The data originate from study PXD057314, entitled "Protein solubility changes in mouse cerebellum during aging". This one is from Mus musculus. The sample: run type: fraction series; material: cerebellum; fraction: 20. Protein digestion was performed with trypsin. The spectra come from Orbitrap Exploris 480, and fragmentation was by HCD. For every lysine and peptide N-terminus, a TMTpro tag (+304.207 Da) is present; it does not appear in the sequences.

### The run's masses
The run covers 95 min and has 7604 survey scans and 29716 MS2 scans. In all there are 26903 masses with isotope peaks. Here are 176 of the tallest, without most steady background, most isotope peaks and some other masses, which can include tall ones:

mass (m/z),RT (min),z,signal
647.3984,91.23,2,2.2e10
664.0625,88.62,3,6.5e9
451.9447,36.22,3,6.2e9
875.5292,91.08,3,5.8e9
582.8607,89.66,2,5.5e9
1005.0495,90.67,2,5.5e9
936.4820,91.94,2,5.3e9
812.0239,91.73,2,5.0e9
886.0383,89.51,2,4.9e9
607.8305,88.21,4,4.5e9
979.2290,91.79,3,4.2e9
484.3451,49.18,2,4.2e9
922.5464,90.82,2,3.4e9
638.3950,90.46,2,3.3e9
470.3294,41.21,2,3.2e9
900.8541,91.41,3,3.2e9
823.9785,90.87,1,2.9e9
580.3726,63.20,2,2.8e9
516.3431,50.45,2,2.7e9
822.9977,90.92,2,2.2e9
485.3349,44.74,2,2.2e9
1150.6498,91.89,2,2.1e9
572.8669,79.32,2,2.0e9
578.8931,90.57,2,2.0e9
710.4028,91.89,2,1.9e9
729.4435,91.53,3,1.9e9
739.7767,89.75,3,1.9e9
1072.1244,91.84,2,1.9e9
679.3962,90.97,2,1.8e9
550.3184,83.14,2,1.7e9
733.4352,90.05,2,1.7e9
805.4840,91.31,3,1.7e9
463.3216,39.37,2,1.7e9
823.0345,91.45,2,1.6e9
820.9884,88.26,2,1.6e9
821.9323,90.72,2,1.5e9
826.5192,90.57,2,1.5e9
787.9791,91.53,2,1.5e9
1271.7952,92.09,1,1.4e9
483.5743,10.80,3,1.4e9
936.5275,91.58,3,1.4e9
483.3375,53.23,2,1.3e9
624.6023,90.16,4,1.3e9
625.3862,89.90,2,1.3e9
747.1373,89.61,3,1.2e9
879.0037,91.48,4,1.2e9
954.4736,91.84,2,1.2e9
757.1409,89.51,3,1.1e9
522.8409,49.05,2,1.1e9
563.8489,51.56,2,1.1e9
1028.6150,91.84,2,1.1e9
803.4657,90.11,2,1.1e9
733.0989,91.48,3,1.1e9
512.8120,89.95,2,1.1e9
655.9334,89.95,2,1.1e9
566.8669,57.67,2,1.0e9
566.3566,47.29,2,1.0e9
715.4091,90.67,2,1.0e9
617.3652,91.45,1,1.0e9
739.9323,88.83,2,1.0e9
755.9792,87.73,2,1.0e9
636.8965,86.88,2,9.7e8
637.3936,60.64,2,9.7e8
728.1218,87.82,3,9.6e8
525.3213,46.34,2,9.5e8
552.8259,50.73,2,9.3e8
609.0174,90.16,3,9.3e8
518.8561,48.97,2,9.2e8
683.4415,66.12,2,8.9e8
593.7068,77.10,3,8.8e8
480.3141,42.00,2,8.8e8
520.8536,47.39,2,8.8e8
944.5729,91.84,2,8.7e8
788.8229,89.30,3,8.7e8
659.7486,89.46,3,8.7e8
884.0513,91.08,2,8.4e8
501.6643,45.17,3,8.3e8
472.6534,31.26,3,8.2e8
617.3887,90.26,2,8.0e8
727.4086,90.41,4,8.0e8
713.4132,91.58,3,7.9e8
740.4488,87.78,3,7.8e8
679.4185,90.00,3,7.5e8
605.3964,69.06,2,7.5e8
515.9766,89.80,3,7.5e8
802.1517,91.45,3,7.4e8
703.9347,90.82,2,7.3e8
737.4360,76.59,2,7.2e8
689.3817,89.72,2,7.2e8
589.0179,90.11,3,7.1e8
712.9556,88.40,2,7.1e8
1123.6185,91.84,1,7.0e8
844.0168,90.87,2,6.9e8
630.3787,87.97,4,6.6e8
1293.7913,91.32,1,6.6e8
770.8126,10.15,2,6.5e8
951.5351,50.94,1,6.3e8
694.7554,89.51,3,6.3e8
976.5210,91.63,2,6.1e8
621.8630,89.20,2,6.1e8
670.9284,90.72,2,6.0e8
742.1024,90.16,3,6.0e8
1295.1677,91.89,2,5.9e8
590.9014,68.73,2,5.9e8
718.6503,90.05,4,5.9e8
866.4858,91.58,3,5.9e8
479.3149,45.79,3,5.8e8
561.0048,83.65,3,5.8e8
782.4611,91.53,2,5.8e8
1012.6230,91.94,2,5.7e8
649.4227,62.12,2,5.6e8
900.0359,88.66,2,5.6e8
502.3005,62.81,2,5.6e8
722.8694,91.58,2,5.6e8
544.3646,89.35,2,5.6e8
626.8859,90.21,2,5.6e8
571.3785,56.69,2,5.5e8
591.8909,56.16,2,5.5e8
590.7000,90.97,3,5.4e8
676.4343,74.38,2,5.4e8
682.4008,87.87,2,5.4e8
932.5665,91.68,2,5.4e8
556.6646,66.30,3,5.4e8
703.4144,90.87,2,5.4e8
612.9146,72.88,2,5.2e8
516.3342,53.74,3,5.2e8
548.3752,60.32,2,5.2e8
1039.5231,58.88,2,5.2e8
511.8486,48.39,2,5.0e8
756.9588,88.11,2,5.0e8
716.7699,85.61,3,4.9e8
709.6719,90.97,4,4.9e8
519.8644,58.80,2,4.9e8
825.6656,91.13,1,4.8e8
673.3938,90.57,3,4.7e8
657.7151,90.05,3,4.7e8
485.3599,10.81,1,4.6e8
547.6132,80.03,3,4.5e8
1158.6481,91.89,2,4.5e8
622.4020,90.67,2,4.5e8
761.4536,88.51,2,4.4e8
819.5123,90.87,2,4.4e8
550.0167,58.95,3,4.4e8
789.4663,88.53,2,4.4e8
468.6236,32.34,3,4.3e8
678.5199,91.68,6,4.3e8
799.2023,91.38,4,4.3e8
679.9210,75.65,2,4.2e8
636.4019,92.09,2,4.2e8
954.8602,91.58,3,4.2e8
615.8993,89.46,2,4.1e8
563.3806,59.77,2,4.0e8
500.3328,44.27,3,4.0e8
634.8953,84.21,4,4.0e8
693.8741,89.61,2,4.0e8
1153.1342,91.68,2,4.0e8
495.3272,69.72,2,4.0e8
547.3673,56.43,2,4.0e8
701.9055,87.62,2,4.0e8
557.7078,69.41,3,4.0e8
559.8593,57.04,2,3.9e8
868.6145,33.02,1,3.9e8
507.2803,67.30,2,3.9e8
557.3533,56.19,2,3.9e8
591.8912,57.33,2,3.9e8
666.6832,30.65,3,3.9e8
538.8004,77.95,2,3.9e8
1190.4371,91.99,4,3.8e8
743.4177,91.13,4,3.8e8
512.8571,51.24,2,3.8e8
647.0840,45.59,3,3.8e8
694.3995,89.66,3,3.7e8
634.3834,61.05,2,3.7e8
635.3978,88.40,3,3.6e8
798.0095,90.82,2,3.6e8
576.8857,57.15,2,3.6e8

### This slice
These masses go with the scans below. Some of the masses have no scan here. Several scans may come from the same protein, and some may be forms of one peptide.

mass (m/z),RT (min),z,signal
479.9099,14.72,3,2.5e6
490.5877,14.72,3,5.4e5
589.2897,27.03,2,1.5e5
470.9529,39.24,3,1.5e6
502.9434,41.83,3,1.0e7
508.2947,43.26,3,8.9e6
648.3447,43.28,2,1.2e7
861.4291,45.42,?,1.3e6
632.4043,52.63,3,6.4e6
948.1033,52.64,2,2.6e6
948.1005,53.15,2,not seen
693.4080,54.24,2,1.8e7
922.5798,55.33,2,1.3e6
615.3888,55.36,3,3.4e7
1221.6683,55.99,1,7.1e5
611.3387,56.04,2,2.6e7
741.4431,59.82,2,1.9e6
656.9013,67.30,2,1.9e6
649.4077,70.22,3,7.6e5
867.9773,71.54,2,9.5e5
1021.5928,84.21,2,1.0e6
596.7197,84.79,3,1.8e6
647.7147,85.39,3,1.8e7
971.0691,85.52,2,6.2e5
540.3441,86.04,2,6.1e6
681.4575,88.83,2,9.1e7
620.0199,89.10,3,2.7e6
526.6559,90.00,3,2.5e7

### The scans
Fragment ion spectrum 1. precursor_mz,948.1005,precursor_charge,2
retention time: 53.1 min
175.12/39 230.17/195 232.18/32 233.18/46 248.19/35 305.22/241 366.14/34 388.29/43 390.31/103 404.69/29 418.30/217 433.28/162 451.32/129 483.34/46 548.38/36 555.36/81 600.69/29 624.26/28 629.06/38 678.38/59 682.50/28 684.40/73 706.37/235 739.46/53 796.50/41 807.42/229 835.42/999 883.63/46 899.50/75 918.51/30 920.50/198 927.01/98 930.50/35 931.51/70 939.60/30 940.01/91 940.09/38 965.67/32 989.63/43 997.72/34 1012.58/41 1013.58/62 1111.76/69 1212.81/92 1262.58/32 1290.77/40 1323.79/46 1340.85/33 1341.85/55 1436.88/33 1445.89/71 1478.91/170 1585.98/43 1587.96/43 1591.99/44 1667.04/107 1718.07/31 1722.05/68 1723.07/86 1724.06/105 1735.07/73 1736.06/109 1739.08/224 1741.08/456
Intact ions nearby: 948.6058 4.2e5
Likeliest peptide: IHETNLKK (0.90)
Protein: Aconitate hydratase, mitochondrial (Aco2, Q99KI0)
Ion assignments:
451.32	y1
883.63	y2
1340.85	y6
739.46	y7++
418.30	b1
555.36	b2
684.40	b3
899.50	b5
1012.58	b6
390.31	a1
305.22	whole tag

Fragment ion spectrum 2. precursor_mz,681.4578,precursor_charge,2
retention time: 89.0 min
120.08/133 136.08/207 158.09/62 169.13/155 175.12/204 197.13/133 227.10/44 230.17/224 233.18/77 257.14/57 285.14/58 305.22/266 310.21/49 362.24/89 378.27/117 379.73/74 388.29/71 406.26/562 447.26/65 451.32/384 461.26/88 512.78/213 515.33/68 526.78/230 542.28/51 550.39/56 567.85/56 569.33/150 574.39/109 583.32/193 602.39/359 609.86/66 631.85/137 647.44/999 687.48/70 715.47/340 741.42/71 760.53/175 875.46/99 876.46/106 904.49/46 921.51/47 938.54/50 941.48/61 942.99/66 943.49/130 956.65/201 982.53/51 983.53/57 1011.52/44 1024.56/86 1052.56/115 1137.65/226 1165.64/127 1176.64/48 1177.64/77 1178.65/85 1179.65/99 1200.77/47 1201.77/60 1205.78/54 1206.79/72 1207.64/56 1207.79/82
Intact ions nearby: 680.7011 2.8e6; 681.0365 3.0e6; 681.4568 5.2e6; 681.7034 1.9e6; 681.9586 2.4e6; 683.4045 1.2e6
Likeliest peptide: TPVIPVK (0.90)
Protein: Protein MTSS 1 (Mtss1, Q8R1S4)
Ion assignments:
451.32	y1
550.39	y2
647.44	y3
760.53	y4
956.65	y6
406.26	b1
602.39	b3
715.47	b4
378.27	a1
574.39	a3
687.48	a4
310.21	PVI internal
305.22	whole tag

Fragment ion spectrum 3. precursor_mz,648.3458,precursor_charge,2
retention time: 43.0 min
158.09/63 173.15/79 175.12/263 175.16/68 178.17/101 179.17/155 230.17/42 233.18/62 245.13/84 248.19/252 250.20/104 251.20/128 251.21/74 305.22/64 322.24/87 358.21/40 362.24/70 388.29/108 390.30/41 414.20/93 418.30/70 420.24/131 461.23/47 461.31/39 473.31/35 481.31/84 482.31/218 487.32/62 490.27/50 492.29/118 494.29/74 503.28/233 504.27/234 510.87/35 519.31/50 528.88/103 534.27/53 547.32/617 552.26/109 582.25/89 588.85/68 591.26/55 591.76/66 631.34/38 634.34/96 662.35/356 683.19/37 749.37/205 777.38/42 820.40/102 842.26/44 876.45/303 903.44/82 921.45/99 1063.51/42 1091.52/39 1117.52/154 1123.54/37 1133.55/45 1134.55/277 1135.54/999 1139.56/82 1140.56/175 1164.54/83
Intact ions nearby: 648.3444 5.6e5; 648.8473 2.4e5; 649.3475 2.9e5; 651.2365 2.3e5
Likeliest peptide: DVDDATLSR (0.99)
Protein: Peripherin (Prph, P15331)
Ion assignments:
175.12	y1
547.32	y5
662.35	y6
777.38	y7
876.45	y8
420.24	b1
519.31	b2
634.34	b3
749.37	b4
820.40	b5
921.45	b6
158.09	y1-NH3
245.13	y2-NH3
358.21	y3-NH3
903.44	b6-H2O
305.22	whole tag

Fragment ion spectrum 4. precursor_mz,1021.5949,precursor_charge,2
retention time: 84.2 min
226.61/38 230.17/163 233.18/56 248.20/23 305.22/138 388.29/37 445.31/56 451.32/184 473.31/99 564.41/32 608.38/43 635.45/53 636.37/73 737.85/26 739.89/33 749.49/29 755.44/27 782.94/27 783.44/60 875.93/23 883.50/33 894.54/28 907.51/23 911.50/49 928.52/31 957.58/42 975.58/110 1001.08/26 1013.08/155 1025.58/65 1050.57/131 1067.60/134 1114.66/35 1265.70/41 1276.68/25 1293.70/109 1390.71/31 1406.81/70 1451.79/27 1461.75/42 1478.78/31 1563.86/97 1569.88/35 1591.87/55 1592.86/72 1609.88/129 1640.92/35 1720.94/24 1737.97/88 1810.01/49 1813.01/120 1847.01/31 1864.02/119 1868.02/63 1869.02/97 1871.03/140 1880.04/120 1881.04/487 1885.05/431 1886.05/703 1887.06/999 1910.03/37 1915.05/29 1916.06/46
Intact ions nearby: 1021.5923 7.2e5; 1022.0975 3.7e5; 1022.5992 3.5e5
Likeliest peptide: PAYFQRPENALK (0.99)
Protein: Eukaryotic translation initiation factor 3 subunit A (Eif3a, P23116)
Ion assignments:
451.32	y1
564.41	y2
635.45	y3
749.49	y4
975.58	y6
1406.81	y9
1569.88	y10
1640.92	y11
473.31	b2
636.37	b3
783.44	b4
911.50	b5
1067.60	b6
1293.70	b8
1478.78	b10
739.89	b10++
1591.87	b11
957.58	y6-H2O
1114.66	y7-NH3
1050.57	b6-NH3
1276.68	b8-NH3
1390.71	b9-NH3
1461.75	b10-NH3
445.31	a2
608.38	a3
755.44	a4
883.50	a5
1265.70	a8
1563.86	a11
1013.08	prec-NH3++
305.22	whole tag
1592.86	b11 13C

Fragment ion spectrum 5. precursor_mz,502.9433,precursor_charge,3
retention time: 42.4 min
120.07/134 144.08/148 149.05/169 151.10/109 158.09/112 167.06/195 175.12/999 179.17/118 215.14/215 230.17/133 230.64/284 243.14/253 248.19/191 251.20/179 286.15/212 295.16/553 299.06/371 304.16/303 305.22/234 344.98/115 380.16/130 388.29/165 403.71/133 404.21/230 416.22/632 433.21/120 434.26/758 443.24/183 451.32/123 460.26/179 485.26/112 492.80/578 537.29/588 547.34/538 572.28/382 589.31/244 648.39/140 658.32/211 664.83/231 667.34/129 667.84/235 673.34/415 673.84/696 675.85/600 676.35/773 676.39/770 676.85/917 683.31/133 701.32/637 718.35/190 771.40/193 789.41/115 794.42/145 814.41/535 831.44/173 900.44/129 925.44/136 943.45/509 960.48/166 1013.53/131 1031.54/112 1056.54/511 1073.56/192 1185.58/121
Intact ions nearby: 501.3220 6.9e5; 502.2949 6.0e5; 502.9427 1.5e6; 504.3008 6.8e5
Likeliest peptide: ELEIEERER (0.99)
Protein: Eukaryotic translation initiation factor 3 subunit A (Eif3a, P23116)
Ion assignments:
175.12	y1
304.16	y2
460.26	y3
230.64	y3++
589.31	y4
295.16	y4++
718.35	y5
831.44	y6
416.22	y6++
960.48	y7
1073.56	y8
537.29	y8++
434.26	b1
547.34	b2
676.39	b3
158.09	y1-NH3
286.15	y2-H2O
443.24	y3-NH3
572.28	y4-NH3
701.32	y5-NH3
814.41	y6-NH3
943.45	y7-NH3
1056.54	y8-NH3
648.39	a3
215.14	LE-CO internal
243.14	LE internal
485.26	LEIE internal
305.22	whole tag

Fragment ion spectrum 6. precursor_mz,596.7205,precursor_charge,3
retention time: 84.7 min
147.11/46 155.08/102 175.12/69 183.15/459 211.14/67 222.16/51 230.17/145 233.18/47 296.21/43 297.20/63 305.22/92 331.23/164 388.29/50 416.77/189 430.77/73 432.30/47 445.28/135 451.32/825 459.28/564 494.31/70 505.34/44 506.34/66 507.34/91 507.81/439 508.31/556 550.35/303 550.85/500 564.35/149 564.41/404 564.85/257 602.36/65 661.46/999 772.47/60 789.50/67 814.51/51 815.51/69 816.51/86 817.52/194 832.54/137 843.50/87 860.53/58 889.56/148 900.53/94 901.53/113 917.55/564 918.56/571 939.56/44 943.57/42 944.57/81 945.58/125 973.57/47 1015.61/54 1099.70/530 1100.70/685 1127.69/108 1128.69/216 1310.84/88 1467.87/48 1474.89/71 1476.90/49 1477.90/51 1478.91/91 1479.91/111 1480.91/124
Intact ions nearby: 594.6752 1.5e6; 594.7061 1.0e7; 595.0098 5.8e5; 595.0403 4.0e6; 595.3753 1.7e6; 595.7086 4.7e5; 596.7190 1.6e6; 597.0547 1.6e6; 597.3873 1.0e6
Likeliest peptide: RGTIGAGPIPIK (0.99)
Protein: Protein MTSS 1 (Mtss1, Q8R1S4)
Ion assignments:
451.32	y1
564.41	y2
661.46	y3
331.23	y3++
789.50	b5
860.53	b6
430.77	b6++
917.55	b7
459.28	b7++
507.81	b8++
1127.69	b9
564.35	b9++
602.36	b3-NH3
772.47	b5-NH3
843.50	b6-NH3
900.53	b7-NH3
832.54	a6
889.56	a7
1099.70	a9
305.22	whole tag
508.31	b8++ 13C
918.56	b7 13C
1100.70	a9 13C

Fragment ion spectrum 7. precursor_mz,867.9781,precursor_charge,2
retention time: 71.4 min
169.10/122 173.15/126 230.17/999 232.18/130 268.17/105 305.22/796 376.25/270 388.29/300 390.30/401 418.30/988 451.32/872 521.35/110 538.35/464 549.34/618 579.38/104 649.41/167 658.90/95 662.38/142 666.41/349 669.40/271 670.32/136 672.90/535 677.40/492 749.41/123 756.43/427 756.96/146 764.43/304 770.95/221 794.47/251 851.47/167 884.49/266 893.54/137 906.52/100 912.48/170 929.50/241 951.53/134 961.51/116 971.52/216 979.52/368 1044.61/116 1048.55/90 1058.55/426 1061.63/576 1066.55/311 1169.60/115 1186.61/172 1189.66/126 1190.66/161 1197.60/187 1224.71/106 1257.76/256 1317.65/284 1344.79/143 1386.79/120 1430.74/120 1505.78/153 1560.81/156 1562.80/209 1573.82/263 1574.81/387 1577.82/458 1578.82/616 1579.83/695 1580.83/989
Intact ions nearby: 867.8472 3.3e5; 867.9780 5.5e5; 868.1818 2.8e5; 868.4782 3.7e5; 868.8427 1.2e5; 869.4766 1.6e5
Likeliest peptide: LMQSSQSMSK (0.99)
Protein: Attractin (Atrn, Q9WU60)
Ion assignments:
451.32	y1
538.35	y2
669.40	y3
756.43	y4
884.49	y5
971.52	y6
1058.55	y7
1186.61	y8
1317.65	y9
418.30	b1
549.34	b2
677.40	b3
764.43	b4
851.47	b5
979.52	b6
1066.55	b7
1197.60	b8
961.51	b6-H2O
1048.55	b7-H2O
390.30	a1
521.35	a2
649.41	a3
951.53	a6
1169.60	a8
305.22	whole tag
Further peaks fit a co-eluting peptide: ATGQSYKPVPAVQSQK, 3+, precursor 867.85. Ions: y2 579.38, b4 662.38, y3 666.41, b5 749.41, y4 794.47, y5 893.54, b6 912.48, y7 1061.63, y9 1257.76, b7 1344.79

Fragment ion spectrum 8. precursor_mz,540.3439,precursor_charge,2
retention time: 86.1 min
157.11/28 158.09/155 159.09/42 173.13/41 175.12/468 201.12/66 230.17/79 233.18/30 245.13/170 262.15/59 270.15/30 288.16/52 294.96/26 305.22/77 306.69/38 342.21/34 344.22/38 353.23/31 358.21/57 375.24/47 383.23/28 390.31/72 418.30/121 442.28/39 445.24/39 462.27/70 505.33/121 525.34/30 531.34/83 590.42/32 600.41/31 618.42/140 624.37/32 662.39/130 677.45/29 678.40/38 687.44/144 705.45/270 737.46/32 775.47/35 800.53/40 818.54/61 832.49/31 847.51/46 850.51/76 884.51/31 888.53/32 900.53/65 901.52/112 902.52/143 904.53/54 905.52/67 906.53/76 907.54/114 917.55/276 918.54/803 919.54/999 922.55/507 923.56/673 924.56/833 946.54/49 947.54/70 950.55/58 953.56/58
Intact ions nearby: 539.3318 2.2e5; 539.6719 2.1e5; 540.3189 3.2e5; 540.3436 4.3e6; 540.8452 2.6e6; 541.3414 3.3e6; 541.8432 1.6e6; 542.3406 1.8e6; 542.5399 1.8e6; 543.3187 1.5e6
Likeliest peptide: ISLSLSR (0.85); or LSLSLSR (0.15)
These differ only by I and L, which have the same mass.
Protein: Transmembrane protein 132A (Tmem132a, Q922P8) (or a close relative)
Ion assignments, assuming the first:
175.12	y1
262.15	y2
375.24	y3
462.27	y4
662.39	y6
418.30	b1
505.33	b2
618.42	b3
705.45	b4
818.54	b5
157.11	y1-H2O
158.09	y1-NH3
245.13	y2-NH3
358.21	y3-NH3
445.24	y4-NH3
600.41	b3-H2O
687.44	b4-H2O
800.53	b5-H2O
390.31	a1
590.42	a3
677.45	a4
531.34	prec-H2O++
270.15	SLS-H2O internal
288.16	SLS internal
305.22	whole tag

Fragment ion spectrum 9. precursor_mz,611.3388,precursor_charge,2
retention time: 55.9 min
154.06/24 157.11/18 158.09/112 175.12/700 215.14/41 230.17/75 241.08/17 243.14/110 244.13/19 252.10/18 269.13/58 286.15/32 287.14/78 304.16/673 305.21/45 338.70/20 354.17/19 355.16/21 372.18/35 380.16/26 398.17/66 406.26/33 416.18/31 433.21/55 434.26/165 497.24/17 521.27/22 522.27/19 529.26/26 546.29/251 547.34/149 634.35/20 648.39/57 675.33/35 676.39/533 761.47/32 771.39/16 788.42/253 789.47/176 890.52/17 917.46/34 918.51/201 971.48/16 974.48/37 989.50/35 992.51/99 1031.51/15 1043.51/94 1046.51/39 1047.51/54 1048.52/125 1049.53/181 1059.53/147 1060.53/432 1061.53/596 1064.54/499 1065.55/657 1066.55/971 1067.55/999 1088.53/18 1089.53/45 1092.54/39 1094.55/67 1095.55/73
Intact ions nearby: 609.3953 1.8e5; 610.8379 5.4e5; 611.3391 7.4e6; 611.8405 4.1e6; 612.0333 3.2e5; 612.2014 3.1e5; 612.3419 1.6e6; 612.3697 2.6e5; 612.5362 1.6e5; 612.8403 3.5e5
Against scan 5, this peptide measures about 285.15 Da lighter. Shared peaks include scan 5's b1, b2, b3, y1 and y2. Shifted by that mass: that scan's y5 to 433.21 (y3 here), y6 to 546.29 (y4 here), y7 to 675.33 (y5 here), y8 to 788.42 (y6 here).
Likeliest peptide: ELEIEER (0.99)
Protein: Eukaryotic translation initiation factor 3 subunit A (Eif3a, P23116)
Ion assignments:
175.12	y1
304.16	y2
433.21	y3
546.29	y4
675.33	y5
788.42	y6
434.26	b1
547.34	b2
676.39	b3
789.47	b4
918.51	b5
157.11	y1-H2O
158.09	y1-NH3
286.15	y2-H2O
287.14	y2-NH3
416.18	y3-NH3
529.26	y4-NH3
771.39	y6-NH3
406.26	a1
648.39	a3
761.47	a4
890.52	a5
354.17	EIE-H2O internal
372.18	EIE internal
305.21	whole tag

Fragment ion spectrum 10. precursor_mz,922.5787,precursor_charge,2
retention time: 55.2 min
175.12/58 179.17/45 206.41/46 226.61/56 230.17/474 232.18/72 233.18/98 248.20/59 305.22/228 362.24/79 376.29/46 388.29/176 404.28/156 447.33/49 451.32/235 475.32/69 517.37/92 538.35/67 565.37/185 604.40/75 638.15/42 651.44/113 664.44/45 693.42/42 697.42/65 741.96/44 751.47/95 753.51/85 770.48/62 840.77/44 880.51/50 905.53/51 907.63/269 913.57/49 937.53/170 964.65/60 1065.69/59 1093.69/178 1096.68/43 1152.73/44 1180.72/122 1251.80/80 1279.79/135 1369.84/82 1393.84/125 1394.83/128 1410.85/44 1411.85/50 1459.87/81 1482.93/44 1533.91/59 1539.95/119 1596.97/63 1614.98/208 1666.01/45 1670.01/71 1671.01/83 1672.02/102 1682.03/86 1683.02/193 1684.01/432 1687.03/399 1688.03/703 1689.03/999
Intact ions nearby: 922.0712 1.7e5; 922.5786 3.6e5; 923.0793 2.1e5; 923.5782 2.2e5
Likeliest peptide: GLKGESVNK (0.99)
Protein: Aldehyde dehydrogenase family 3 member A2 (Aldh3a2, P47740)
Ion assignments:
451.32	y1
565.37	y2
664.44	y3
751.47	y4
880.51	y5
937.53	y6
1369.84	y7
1482.93	y8
741.96	y8++
362.24	b1
475.32	b2
907.63	b3
964.65	b4
1093.69	b5
1180.72	b6
1279.79	b7
1393.84	b8
697.42	b8++
447.33	a2
1065.69	a5
1152.73	a6
1251.80	a7
913.57	prec-H2O++
305.22	whole tag
1394.83	b8 13C

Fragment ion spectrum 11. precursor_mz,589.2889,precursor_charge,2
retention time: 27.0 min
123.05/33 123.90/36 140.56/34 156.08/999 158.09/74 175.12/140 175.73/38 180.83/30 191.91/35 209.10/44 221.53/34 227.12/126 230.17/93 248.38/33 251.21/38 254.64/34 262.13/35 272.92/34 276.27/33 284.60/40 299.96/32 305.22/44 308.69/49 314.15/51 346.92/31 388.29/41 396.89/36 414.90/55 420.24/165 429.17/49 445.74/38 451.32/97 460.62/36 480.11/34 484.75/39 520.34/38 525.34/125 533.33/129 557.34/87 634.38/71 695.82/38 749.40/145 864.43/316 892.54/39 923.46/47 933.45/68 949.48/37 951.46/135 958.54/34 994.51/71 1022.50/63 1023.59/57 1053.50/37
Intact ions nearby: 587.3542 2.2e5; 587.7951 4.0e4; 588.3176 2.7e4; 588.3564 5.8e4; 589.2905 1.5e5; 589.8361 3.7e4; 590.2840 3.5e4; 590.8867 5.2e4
Likeliest peptide: DLTDDSAH (0.99)
Protein: UPF0415 protein C7orf25 homolog (Q91WD4)
Ion assignments:
156.08	y1
227.12	y2
314.15	y3
429.17	y4
420.24	b1
533.33	b2
634.38	b3
749.40	b4
864.43	b5
951.46	b6
1022.50	b7
209.10	y2-H2O
933.45	b6-H2O
923.46	a6
994.51	a7
305.22	whole tag

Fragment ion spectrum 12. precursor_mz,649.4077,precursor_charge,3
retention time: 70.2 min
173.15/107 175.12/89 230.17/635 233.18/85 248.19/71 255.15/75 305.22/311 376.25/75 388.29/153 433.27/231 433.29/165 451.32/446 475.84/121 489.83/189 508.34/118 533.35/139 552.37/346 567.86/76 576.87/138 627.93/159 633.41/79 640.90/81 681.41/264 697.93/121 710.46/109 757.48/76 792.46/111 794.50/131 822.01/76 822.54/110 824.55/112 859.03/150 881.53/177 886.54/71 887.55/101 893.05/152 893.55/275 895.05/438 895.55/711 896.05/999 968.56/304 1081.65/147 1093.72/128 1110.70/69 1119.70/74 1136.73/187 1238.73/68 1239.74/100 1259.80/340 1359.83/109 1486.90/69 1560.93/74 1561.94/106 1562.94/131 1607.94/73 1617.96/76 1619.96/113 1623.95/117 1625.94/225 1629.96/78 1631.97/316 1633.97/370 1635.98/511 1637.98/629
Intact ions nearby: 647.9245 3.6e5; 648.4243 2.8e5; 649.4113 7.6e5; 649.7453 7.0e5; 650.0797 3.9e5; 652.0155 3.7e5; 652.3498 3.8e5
Likeliest peptide: QKISSLETK (0.90)
Protein: Coiled-coil domain-containing protein 91 (Ccdc91, Q9D8L5)
Ion assignments:
451.32	y1
552.37	y2
681.41	y3
794.50	y4
881.53	y5
968.56	y6
1081.65	y7
757.48	y8++
433.27	b1
433.29	b2++
489.83	b3++
533.35	b4++
576.87	b5++
633.41	b6++
697.93	b7++
567.86	b5-H2O++
305.22	whole tag

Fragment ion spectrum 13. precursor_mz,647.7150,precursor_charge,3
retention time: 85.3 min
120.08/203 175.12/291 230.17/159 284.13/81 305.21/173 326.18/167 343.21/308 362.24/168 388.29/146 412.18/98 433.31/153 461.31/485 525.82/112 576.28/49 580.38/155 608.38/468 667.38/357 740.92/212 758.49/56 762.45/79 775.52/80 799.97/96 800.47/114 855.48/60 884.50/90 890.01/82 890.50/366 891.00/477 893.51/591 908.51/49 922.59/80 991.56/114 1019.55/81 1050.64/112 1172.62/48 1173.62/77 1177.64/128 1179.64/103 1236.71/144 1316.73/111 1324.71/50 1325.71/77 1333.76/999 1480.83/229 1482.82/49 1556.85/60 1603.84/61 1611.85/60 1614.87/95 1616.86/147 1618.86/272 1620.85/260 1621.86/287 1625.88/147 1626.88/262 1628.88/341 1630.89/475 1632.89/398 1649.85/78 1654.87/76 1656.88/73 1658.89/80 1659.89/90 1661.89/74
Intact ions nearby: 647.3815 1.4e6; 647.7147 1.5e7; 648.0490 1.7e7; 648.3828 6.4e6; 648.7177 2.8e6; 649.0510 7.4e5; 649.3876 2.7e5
Likeliest peptide: GVFPGEQFKPAR (0.99)
Protein: 1-acyl-sn-glycerol-3-phosphate acyltransferase gamma (Agpat3, Q9D517)
Ion assignments:
175.12	y1
343.21	y3
775.52	y4
922.59	y5
1050.64	y6
525.82	y6++
1236.71	y8
1333.76	y9
667.38	y9++
1480.83	y10
740.92	y10++
362.24	b1
461.31	b2
608.38	b3
762.45	b5
1019.55	b7
799.97	b9++
326.18	y3-NH3
758.49	y4-NH3
1316.73	y9-NH3
433.31	a2
580.38	a3
991.56	a7
284.13	PGE internal
412.18	PGEQ internal
120.08	immonium F
305.21	whole tag
800.47	b9++ 13C

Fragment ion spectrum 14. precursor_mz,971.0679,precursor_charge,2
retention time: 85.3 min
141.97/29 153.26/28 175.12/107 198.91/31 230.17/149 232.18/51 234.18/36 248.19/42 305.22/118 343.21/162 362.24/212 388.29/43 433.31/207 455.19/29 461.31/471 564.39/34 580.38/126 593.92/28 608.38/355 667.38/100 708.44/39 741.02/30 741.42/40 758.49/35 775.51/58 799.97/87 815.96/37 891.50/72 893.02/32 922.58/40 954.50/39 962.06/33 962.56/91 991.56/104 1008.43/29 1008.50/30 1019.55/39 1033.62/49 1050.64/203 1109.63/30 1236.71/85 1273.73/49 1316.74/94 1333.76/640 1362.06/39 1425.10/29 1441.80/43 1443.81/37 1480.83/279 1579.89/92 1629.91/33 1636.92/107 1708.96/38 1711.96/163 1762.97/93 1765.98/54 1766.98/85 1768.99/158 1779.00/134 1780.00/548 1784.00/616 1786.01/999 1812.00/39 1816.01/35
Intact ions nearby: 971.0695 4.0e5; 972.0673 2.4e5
Same neutral mass as scan 13, at another charge and at about the same time. Recurring here: that scan's y3, y4, y5, y6, y8, y9, y9++ and y10.
Likeliest peptide: GVFPGEQFKPAR (0.99)
Protein: 1-acyl-sn-glycerol-3-phosphate acyltransferase gamma (Agpat3, Q9D517)
Ion assignments:
175.12	y1
343.21	y3
775.51	y4
922.58	y5
1050.64	y6
1236.71	y8
1333.76	y9
667.38	y9++
1480.83	y10
1579.89	y11
362.24	b1
461.31	b2
608.38	b3
891.50	b6
1019.55	b7
799.97	b9++
758.49	y4-NH3
1033.62	y6-NH3
1316.74	y9-NH3
433.31	a2
580.38	a3
991.56	a7
962.06	prec-H2O++
962.56	prec-NH3++
708.44	QFK internal
305.22	whole tag

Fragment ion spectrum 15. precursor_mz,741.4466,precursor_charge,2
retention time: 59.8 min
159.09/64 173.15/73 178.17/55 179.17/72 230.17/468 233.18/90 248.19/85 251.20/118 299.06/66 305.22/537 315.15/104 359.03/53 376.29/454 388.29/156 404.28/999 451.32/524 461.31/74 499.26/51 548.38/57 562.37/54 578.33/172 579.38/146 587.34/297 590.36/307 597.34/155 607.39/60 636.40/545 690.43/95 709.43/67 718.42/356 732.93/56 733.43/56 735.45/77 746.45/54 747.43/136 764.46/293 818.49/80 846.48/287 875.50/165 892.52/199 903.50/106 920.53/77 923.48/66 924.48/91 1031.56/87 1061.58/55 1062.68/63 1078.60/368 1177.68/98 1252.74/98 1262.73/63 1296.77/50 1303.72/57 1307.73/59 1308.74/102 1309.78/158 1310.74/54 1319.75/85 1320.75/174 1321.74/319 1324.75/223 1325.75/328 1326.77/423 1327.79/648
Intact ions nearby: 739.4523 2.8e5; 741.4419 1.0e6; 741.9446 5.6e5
Likeliest peptide: VWQQGQK (0.99)
Protein: Calcineurin-binding protein cabin-1 (Cabin1, G3X8Q1)
Ion assignments:
451.32	y1
579.38	y2
636.40	y3
764.46	y4
892.52	y5
1078.60	y6
404.28	b1
590.36	b2
718.42	b3
846.48	b4
903.50	b5
1031.56	b6
746.45	y4-H2O
747.43	y4-NH3
875.50	y5-NH3
1061.58	y6-NH3
376.29	a1
562.37	a2
690.43	a3
818.49	a4
732.93	prec-NH3++
315.15	WQ internal
159.09	immonium W
305.22	whole tag
733.43	prec-NH3++ 13C

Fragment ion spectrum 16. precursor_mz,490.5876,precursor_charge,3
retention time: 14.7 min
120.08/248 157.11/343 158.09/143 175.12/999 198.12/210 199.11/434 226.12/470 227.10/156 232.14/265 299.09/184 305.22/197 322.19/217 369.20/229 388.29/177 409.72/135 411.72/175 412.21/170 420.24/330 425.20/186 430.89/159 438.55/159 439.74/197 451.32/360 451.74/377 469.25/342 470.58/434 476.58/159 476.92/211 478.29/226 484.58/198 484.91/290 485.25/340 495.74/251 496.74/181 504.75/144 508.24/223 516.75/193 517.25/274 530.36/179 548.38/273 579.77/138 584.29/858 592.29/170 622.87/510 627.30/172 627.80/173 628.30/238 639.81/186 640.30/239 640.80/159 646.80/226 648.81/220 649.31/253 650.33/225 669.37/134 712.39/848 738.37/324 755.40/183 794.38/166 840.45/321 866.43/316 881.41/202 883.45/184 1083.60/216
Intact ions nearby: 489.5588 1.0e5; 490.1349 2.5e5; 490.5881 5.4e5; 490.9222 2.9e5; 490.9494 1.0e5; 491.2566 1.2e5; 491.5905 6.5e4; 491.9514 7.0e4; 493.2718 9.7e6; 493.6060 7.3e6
Likeliest peptide: DGDREDRFR (0.95)
Protein: Eukaryotic translation initiation factor 3 subunit A (Eif3a, P23116)
Ion assignments:
175.12	y1
322.19	y2
478.29	y3
439.74	y6++
420.24	b1
592.29	b3
496.74	b6++
157.11	y1-H2O
158.09	y1-NH3
516.75	y8-H2O++
517.25	y8-NH3++
639.81	b8-NH3++
484.58	prec-H2O+++
484.91	prec-NH3+++
120.08	immonium F
305.22	whole tag
485.25	prec-NH3+++ 13C
640.30	b8-NH3++ 13C

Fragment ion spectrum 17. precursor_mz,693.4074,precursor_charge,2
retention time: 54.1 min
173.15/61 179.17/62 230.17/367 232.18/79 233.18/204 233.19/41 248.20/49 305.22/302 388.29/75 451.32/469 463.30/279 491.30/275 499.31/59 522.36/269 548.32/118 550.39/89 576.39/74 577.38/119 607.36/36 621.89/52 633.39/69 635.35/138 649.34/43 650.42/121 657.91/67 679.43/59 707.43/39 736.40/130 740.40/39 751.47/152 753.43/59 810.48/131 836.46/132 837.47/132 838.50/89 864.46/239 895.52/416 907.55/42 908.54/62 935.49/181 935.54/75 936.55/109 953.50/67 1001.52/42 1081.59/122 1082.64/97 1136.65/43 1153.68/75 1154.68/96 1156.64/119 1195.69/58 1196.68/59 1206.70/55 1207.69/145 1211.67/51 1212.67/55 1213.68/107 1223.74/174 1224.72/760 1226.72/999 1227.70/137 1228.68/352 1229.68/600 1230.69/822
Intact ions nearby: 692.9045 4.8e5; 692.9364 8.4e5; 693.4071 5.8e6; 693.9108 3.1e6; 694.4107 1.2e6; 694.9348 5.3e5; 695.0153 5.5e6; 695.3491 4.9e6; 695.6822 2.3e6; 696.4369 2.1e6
Likeliest peptide: WGSTQAK (0.99)
Protein: Disco-interacting protein 2 homolog B (Dip2b, Q3UH60)
Ion assignments:
451.32	y1
522.36	y2
650.42	y3
751.47	y4
838.50	y5
895.52	y6
491.30	b1
548.32	b2
635.35	b3
736.40	b4
864.46	b5
935.49	b6
633.39	y3-NH3
463.30	a1
607.36	a3
836.46	a5
305.22	whole tag
837.47	a5 13C

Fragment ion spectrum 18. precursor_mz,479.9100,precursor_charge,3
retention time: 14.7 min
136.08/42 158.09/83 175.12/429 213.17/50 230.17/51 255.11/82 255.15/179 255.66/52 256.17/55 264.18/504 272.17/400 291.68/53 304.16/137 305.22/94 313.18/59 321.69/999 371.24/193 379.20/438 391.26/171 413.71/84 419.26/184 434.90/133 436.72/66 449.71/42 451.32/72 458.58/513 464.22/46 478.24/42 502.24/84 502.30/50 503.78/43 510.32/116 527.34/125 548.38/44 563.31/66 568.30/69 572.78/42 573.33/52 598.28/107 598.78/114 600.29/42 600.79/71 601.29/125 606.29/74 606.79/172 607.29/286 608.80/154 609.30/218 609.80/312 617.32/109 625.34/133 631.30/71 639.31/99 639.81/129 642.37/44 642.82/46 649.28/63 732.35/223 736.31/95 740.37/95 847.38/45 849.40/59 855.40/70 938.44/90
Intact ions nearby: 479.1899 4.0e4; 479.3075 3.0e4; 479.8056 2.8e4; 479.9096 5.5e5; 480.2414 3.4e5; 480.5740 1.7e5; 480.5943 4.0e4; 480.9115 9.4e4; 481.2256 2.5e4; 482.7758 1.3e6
Likeliest peptide: NM[Oxidation]DDDRVPR (0.99)
Protein: Eukaryotic translation initiation factor 3 subunit A (Eif3a, P23116)
Ion assignments:
175.12	y1
272.17	y2
371.24	y3
527.34	y4
264.18	y4++
642.37	y5
321.69	y5++
379.20	y6++
436.72	y7++
419.26	b1
158.09	y1-NH3
255.15	y2-NH3
510.32	y4-NH3
255.66	y4-NH3++
625.34	y5-NH3
313.18	y5-NH3++
740.37	y6-NH3
855.40	y7-NH3
502.30	b2-CH4SO
617.32	b3-CH4SO
732.35	b4-CH4SO
847.38	b5-CH4SO
391.26	a1
458.58	prec-CH4SO+++
305.22	whole tag

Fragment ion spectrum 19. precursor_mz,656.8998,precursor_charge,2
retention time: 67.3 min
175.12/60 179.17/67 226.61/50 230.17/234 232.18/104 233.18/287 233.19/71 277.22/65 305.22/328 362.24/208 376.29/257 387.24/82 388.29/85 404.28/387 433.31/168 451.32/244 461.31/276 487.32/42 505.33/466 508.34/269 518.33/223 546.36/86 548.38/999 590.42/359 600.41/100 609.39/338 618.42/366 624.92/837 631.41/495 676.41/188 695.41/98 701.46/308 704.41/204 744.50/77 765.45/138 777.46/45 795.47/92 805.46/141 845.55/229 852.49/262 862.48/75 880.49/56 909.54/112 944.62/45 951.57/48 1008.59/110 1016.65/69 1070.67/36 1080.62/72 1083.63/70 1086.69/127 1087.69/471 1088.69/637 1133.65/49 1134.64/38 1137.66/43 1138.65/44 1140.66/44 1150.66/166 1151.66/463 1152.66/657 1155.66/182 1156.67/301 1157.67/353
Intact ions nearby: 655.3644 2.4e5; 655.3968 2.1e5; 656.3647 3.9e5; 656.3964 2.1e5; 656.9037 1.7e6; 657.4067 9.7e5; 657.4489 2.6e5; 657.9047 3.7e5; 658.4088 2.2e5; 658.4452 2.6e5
Likeliest peptide: GVGWTGK (0.99)
Protein: Transporter (Slc6a1, A0A991EPK0)
Ion assignments:
451.32	y1
508.34	y2
609.39	y3
795.47	y4
852.49	y5
951.57	y6
362.24	b1
461.31	b2
518.33	b3
704.41	b4
805.46	b5
862.48	b6
777.46	y4-H2O
433.31	a2
676.41	a4
305.22	whole tag

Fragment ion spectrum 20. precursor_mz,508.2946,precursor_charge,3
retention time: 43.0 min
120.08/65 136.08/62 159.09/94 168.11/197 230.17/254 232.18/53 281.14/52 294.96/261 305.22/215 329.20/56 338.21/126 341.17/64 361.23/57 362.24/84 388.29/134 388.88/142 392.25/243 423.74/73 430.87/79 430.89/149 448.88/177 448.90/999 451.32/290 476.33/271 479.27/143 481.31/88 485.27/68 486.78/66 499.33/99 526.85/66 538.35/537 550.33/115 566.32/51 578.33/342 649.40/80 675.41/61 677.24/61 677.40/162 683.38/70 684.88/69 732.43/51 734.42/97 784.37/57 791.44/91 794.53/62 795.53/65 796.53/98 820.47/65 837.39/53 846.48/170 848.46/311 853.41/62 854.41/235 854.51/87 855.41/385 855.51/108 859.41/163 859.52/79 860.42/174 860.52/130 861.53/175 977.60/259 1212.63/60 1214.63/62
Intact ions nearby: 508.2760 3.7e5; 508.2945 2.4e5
Likeliest peptide: SWVGGGHSK (0.99)
Protein: Protein CLEC16A (Clec16a, Q80U30)
Ion assignments:
451.32	y1
538.35	y2
675.41	y3
338.21	y3++
732.43	y4
846.48	y6
423.74	y6++
566.32	y8++
392.25	b1
578.33	b2
677.40	b3
734.42	b4
791.44	b5
848.46	b6
329.20	y3-H2O++
550.33	a2
649.40	a3
820.47	a6
159.09	immonium W
305.22	whole tag

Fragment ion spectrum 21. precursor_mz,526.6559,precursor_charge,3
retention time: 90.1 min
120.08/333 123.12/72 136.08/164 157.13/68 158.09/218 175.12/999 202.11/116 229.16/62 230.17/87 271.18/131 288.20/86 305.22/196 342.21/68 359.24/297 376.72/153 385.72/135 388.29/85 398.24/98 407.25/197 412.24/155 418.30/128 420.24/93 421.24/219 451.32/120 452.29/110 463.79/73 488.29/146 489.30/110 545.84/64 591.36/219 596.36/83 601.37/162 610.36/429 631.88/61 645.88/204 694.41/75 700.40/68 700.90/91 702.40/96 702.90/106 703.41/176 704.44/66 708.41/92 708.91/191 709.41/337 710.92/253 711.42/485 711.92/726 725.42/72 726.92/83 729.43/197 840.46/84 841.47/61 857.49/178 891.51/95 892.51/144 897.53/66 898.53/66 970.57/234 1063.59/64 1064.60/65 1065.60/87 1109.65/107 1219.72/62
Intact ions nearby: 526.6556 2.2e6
Likeliest peptide: FRLQQLEALR (0.99)
Protein: Aldehyde dehydrogenase family 3 member A2 (Aldh3a2, P47740)
Ion assignments:
175.12	y1
288.20	y2
359.24	y3
488.29	y4
601.37	y5
729.43	y6
857.49	y7
970.57	y8
452.29	b1
489.30	b5++
545.84	b6++
1219.72	b7
610.36	b7++
645.88	b8++
158.09	y1-NH3
271.18	y2-NH3
342.21	y3-NH3
711.42	y6-H2O
840.46	y7-NH3
420.24	y7-H2O++
1109.65	y9-NH3
591.36	b2-NH3
704.44	b3-NH3
120.08	immonium F
305.22	whole tag

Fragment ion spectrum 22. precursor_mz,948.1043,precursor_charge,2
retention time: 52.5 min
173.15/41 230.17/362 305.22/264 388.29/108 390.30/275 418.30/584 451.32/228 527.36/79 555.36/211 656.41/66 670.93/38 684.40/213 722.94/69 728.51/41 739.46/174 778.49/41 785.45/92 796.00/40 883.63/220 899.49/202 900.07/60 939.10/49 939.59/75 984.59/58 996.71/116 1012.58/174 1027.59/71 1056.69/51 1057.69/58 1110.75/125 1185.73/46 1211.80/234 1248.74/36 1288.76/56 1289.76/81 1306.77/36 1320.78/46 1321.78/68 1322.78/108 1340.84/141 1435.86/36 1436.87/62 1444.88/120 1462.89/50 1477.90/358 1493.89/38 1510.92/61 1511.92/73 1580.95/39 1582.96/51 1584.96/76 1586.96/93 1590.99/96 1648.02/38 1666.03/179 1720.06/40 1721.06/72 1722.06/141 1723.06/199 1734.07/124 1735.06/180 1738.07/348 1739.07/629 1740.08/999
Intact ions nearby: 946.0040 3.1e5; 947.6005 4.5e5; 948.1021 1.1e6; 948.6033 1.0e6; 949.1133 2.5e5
The same precursor as scan 1. Shared peaks include scan 1's b2, b3, b5, b6, y1, y2, y6 and y7++.
Likeliest peptide: IHETNLKK (0.99)
Protein: Aconitate hydratase, mitochondrial (Aco2, Q99KI0)
Ion assignments:
451.32	y1
883.63	y2
996.71	y3
1110.75	y4
1211.80	y5
1340.84	y6
670.93	y6++
1477.90	y7
739.46	y7++
418.30	b1
555.36	b2
684.40	b3
785.45	b4
899.49	b5
1012.58	b6
1444.88	b7
722.94	b7++
390.30	a1
527.36	a2
656.41	a3
984.59	a6
939.10	prec-H2O++
939.59	prec-NH3++
305.22	whole tag

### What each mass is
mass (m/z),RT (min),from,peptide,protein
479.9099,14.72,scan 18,NM[Oxidation]DDDRVPR,Eif3a
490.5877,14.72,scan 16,DGDREDRFR,Eif3a
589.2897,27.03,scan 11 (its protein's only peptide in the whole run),DLTDDSAH,UPF0415 protein C7orf25 homolog (Q91WD4) (rests on one peptide)
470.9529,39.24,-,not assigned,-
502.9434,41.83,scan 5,ELEIEERER,Eif3a
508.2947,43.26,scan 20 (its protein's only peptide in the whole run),SWVGGGHSK,Clec16a (rests on one peptide)
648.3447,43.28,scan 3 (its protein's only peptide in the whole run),DVDDATLSR,Prph (rests on one peptide)
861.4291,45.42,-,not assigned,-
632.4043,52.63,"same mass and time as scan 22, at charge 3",IHETNLKK,Aco2
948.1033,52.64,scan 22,IHETNLKK,Aco2
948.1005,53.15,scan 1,IHETNLKK,Aco2
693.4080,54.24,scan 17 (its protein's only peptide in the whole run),WGSTQAK,Dip2b (rests on one peptide)
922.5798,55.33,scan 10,GLKGESVNK,Aldh3a2
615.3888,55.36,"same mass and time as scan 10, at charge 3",GLKGESVNK,Aldh3a2
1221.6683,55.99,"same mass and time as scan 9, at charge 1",ELEIEER,Eif3a
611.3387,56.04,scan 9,ELEIEER,Eif3a
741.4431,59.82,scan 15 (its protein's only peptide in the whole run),VWQQGQK,Cabin1 (rests on one peptide)
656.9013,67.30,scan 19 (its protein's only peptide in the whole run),GVGWTGK,Slc6a1 (rests on one peptide)
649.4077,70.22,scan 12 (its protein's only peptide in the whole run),QKISSLETK,Ccdc91 (rests on one peptide)
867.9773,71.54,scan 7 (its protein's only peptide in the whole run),LMQSSQSMSK,Atrn (rests on one peptide)
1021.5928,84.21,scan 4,PAYFQRPENALK,Eif3a
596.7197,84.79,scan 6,RGTIGAGPIPIK,Mtss1
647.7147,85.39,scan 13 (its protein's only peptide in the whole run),GVFPGEQFKPAR,Agpat3 (rests on one peptide)
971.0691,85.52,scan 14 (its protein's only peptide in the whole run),GVFPGEQFKPAR,Agpat3 (rests on one peptide)
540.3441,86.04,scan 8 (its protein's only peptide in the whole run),ISLSLSR,Tmem132a (or a close relative) (rests on one peptide)
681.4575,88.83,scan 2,TPVIPVK,Mtss1
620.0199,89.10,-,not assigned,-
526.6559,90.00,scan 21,FRLQQLEALR,Aldh3a2

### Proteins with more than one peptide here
- Scans 2 and 6: 2 peptides of Protein MTSS 1 (Mtss1, Q8R1S4). These scans cover residues 605-623 of its 759 residues.
- Scans 4, 5, 9, 16 and 18: 5 peptides of Eukaryotic translation initiation factor 3 subunit A (Eif3a, P23116). These scans cover residues 2-13, 862-870, 1112-1120 and 1193-1201 of its 1344 residues.
- Scans 10 and 21: 2 peptides of Aldehyde dehydrogenase family 3 member A2 (Aldh3a2, P47740). These scans cover residues 22-31 and 429-437 of its 484 residues.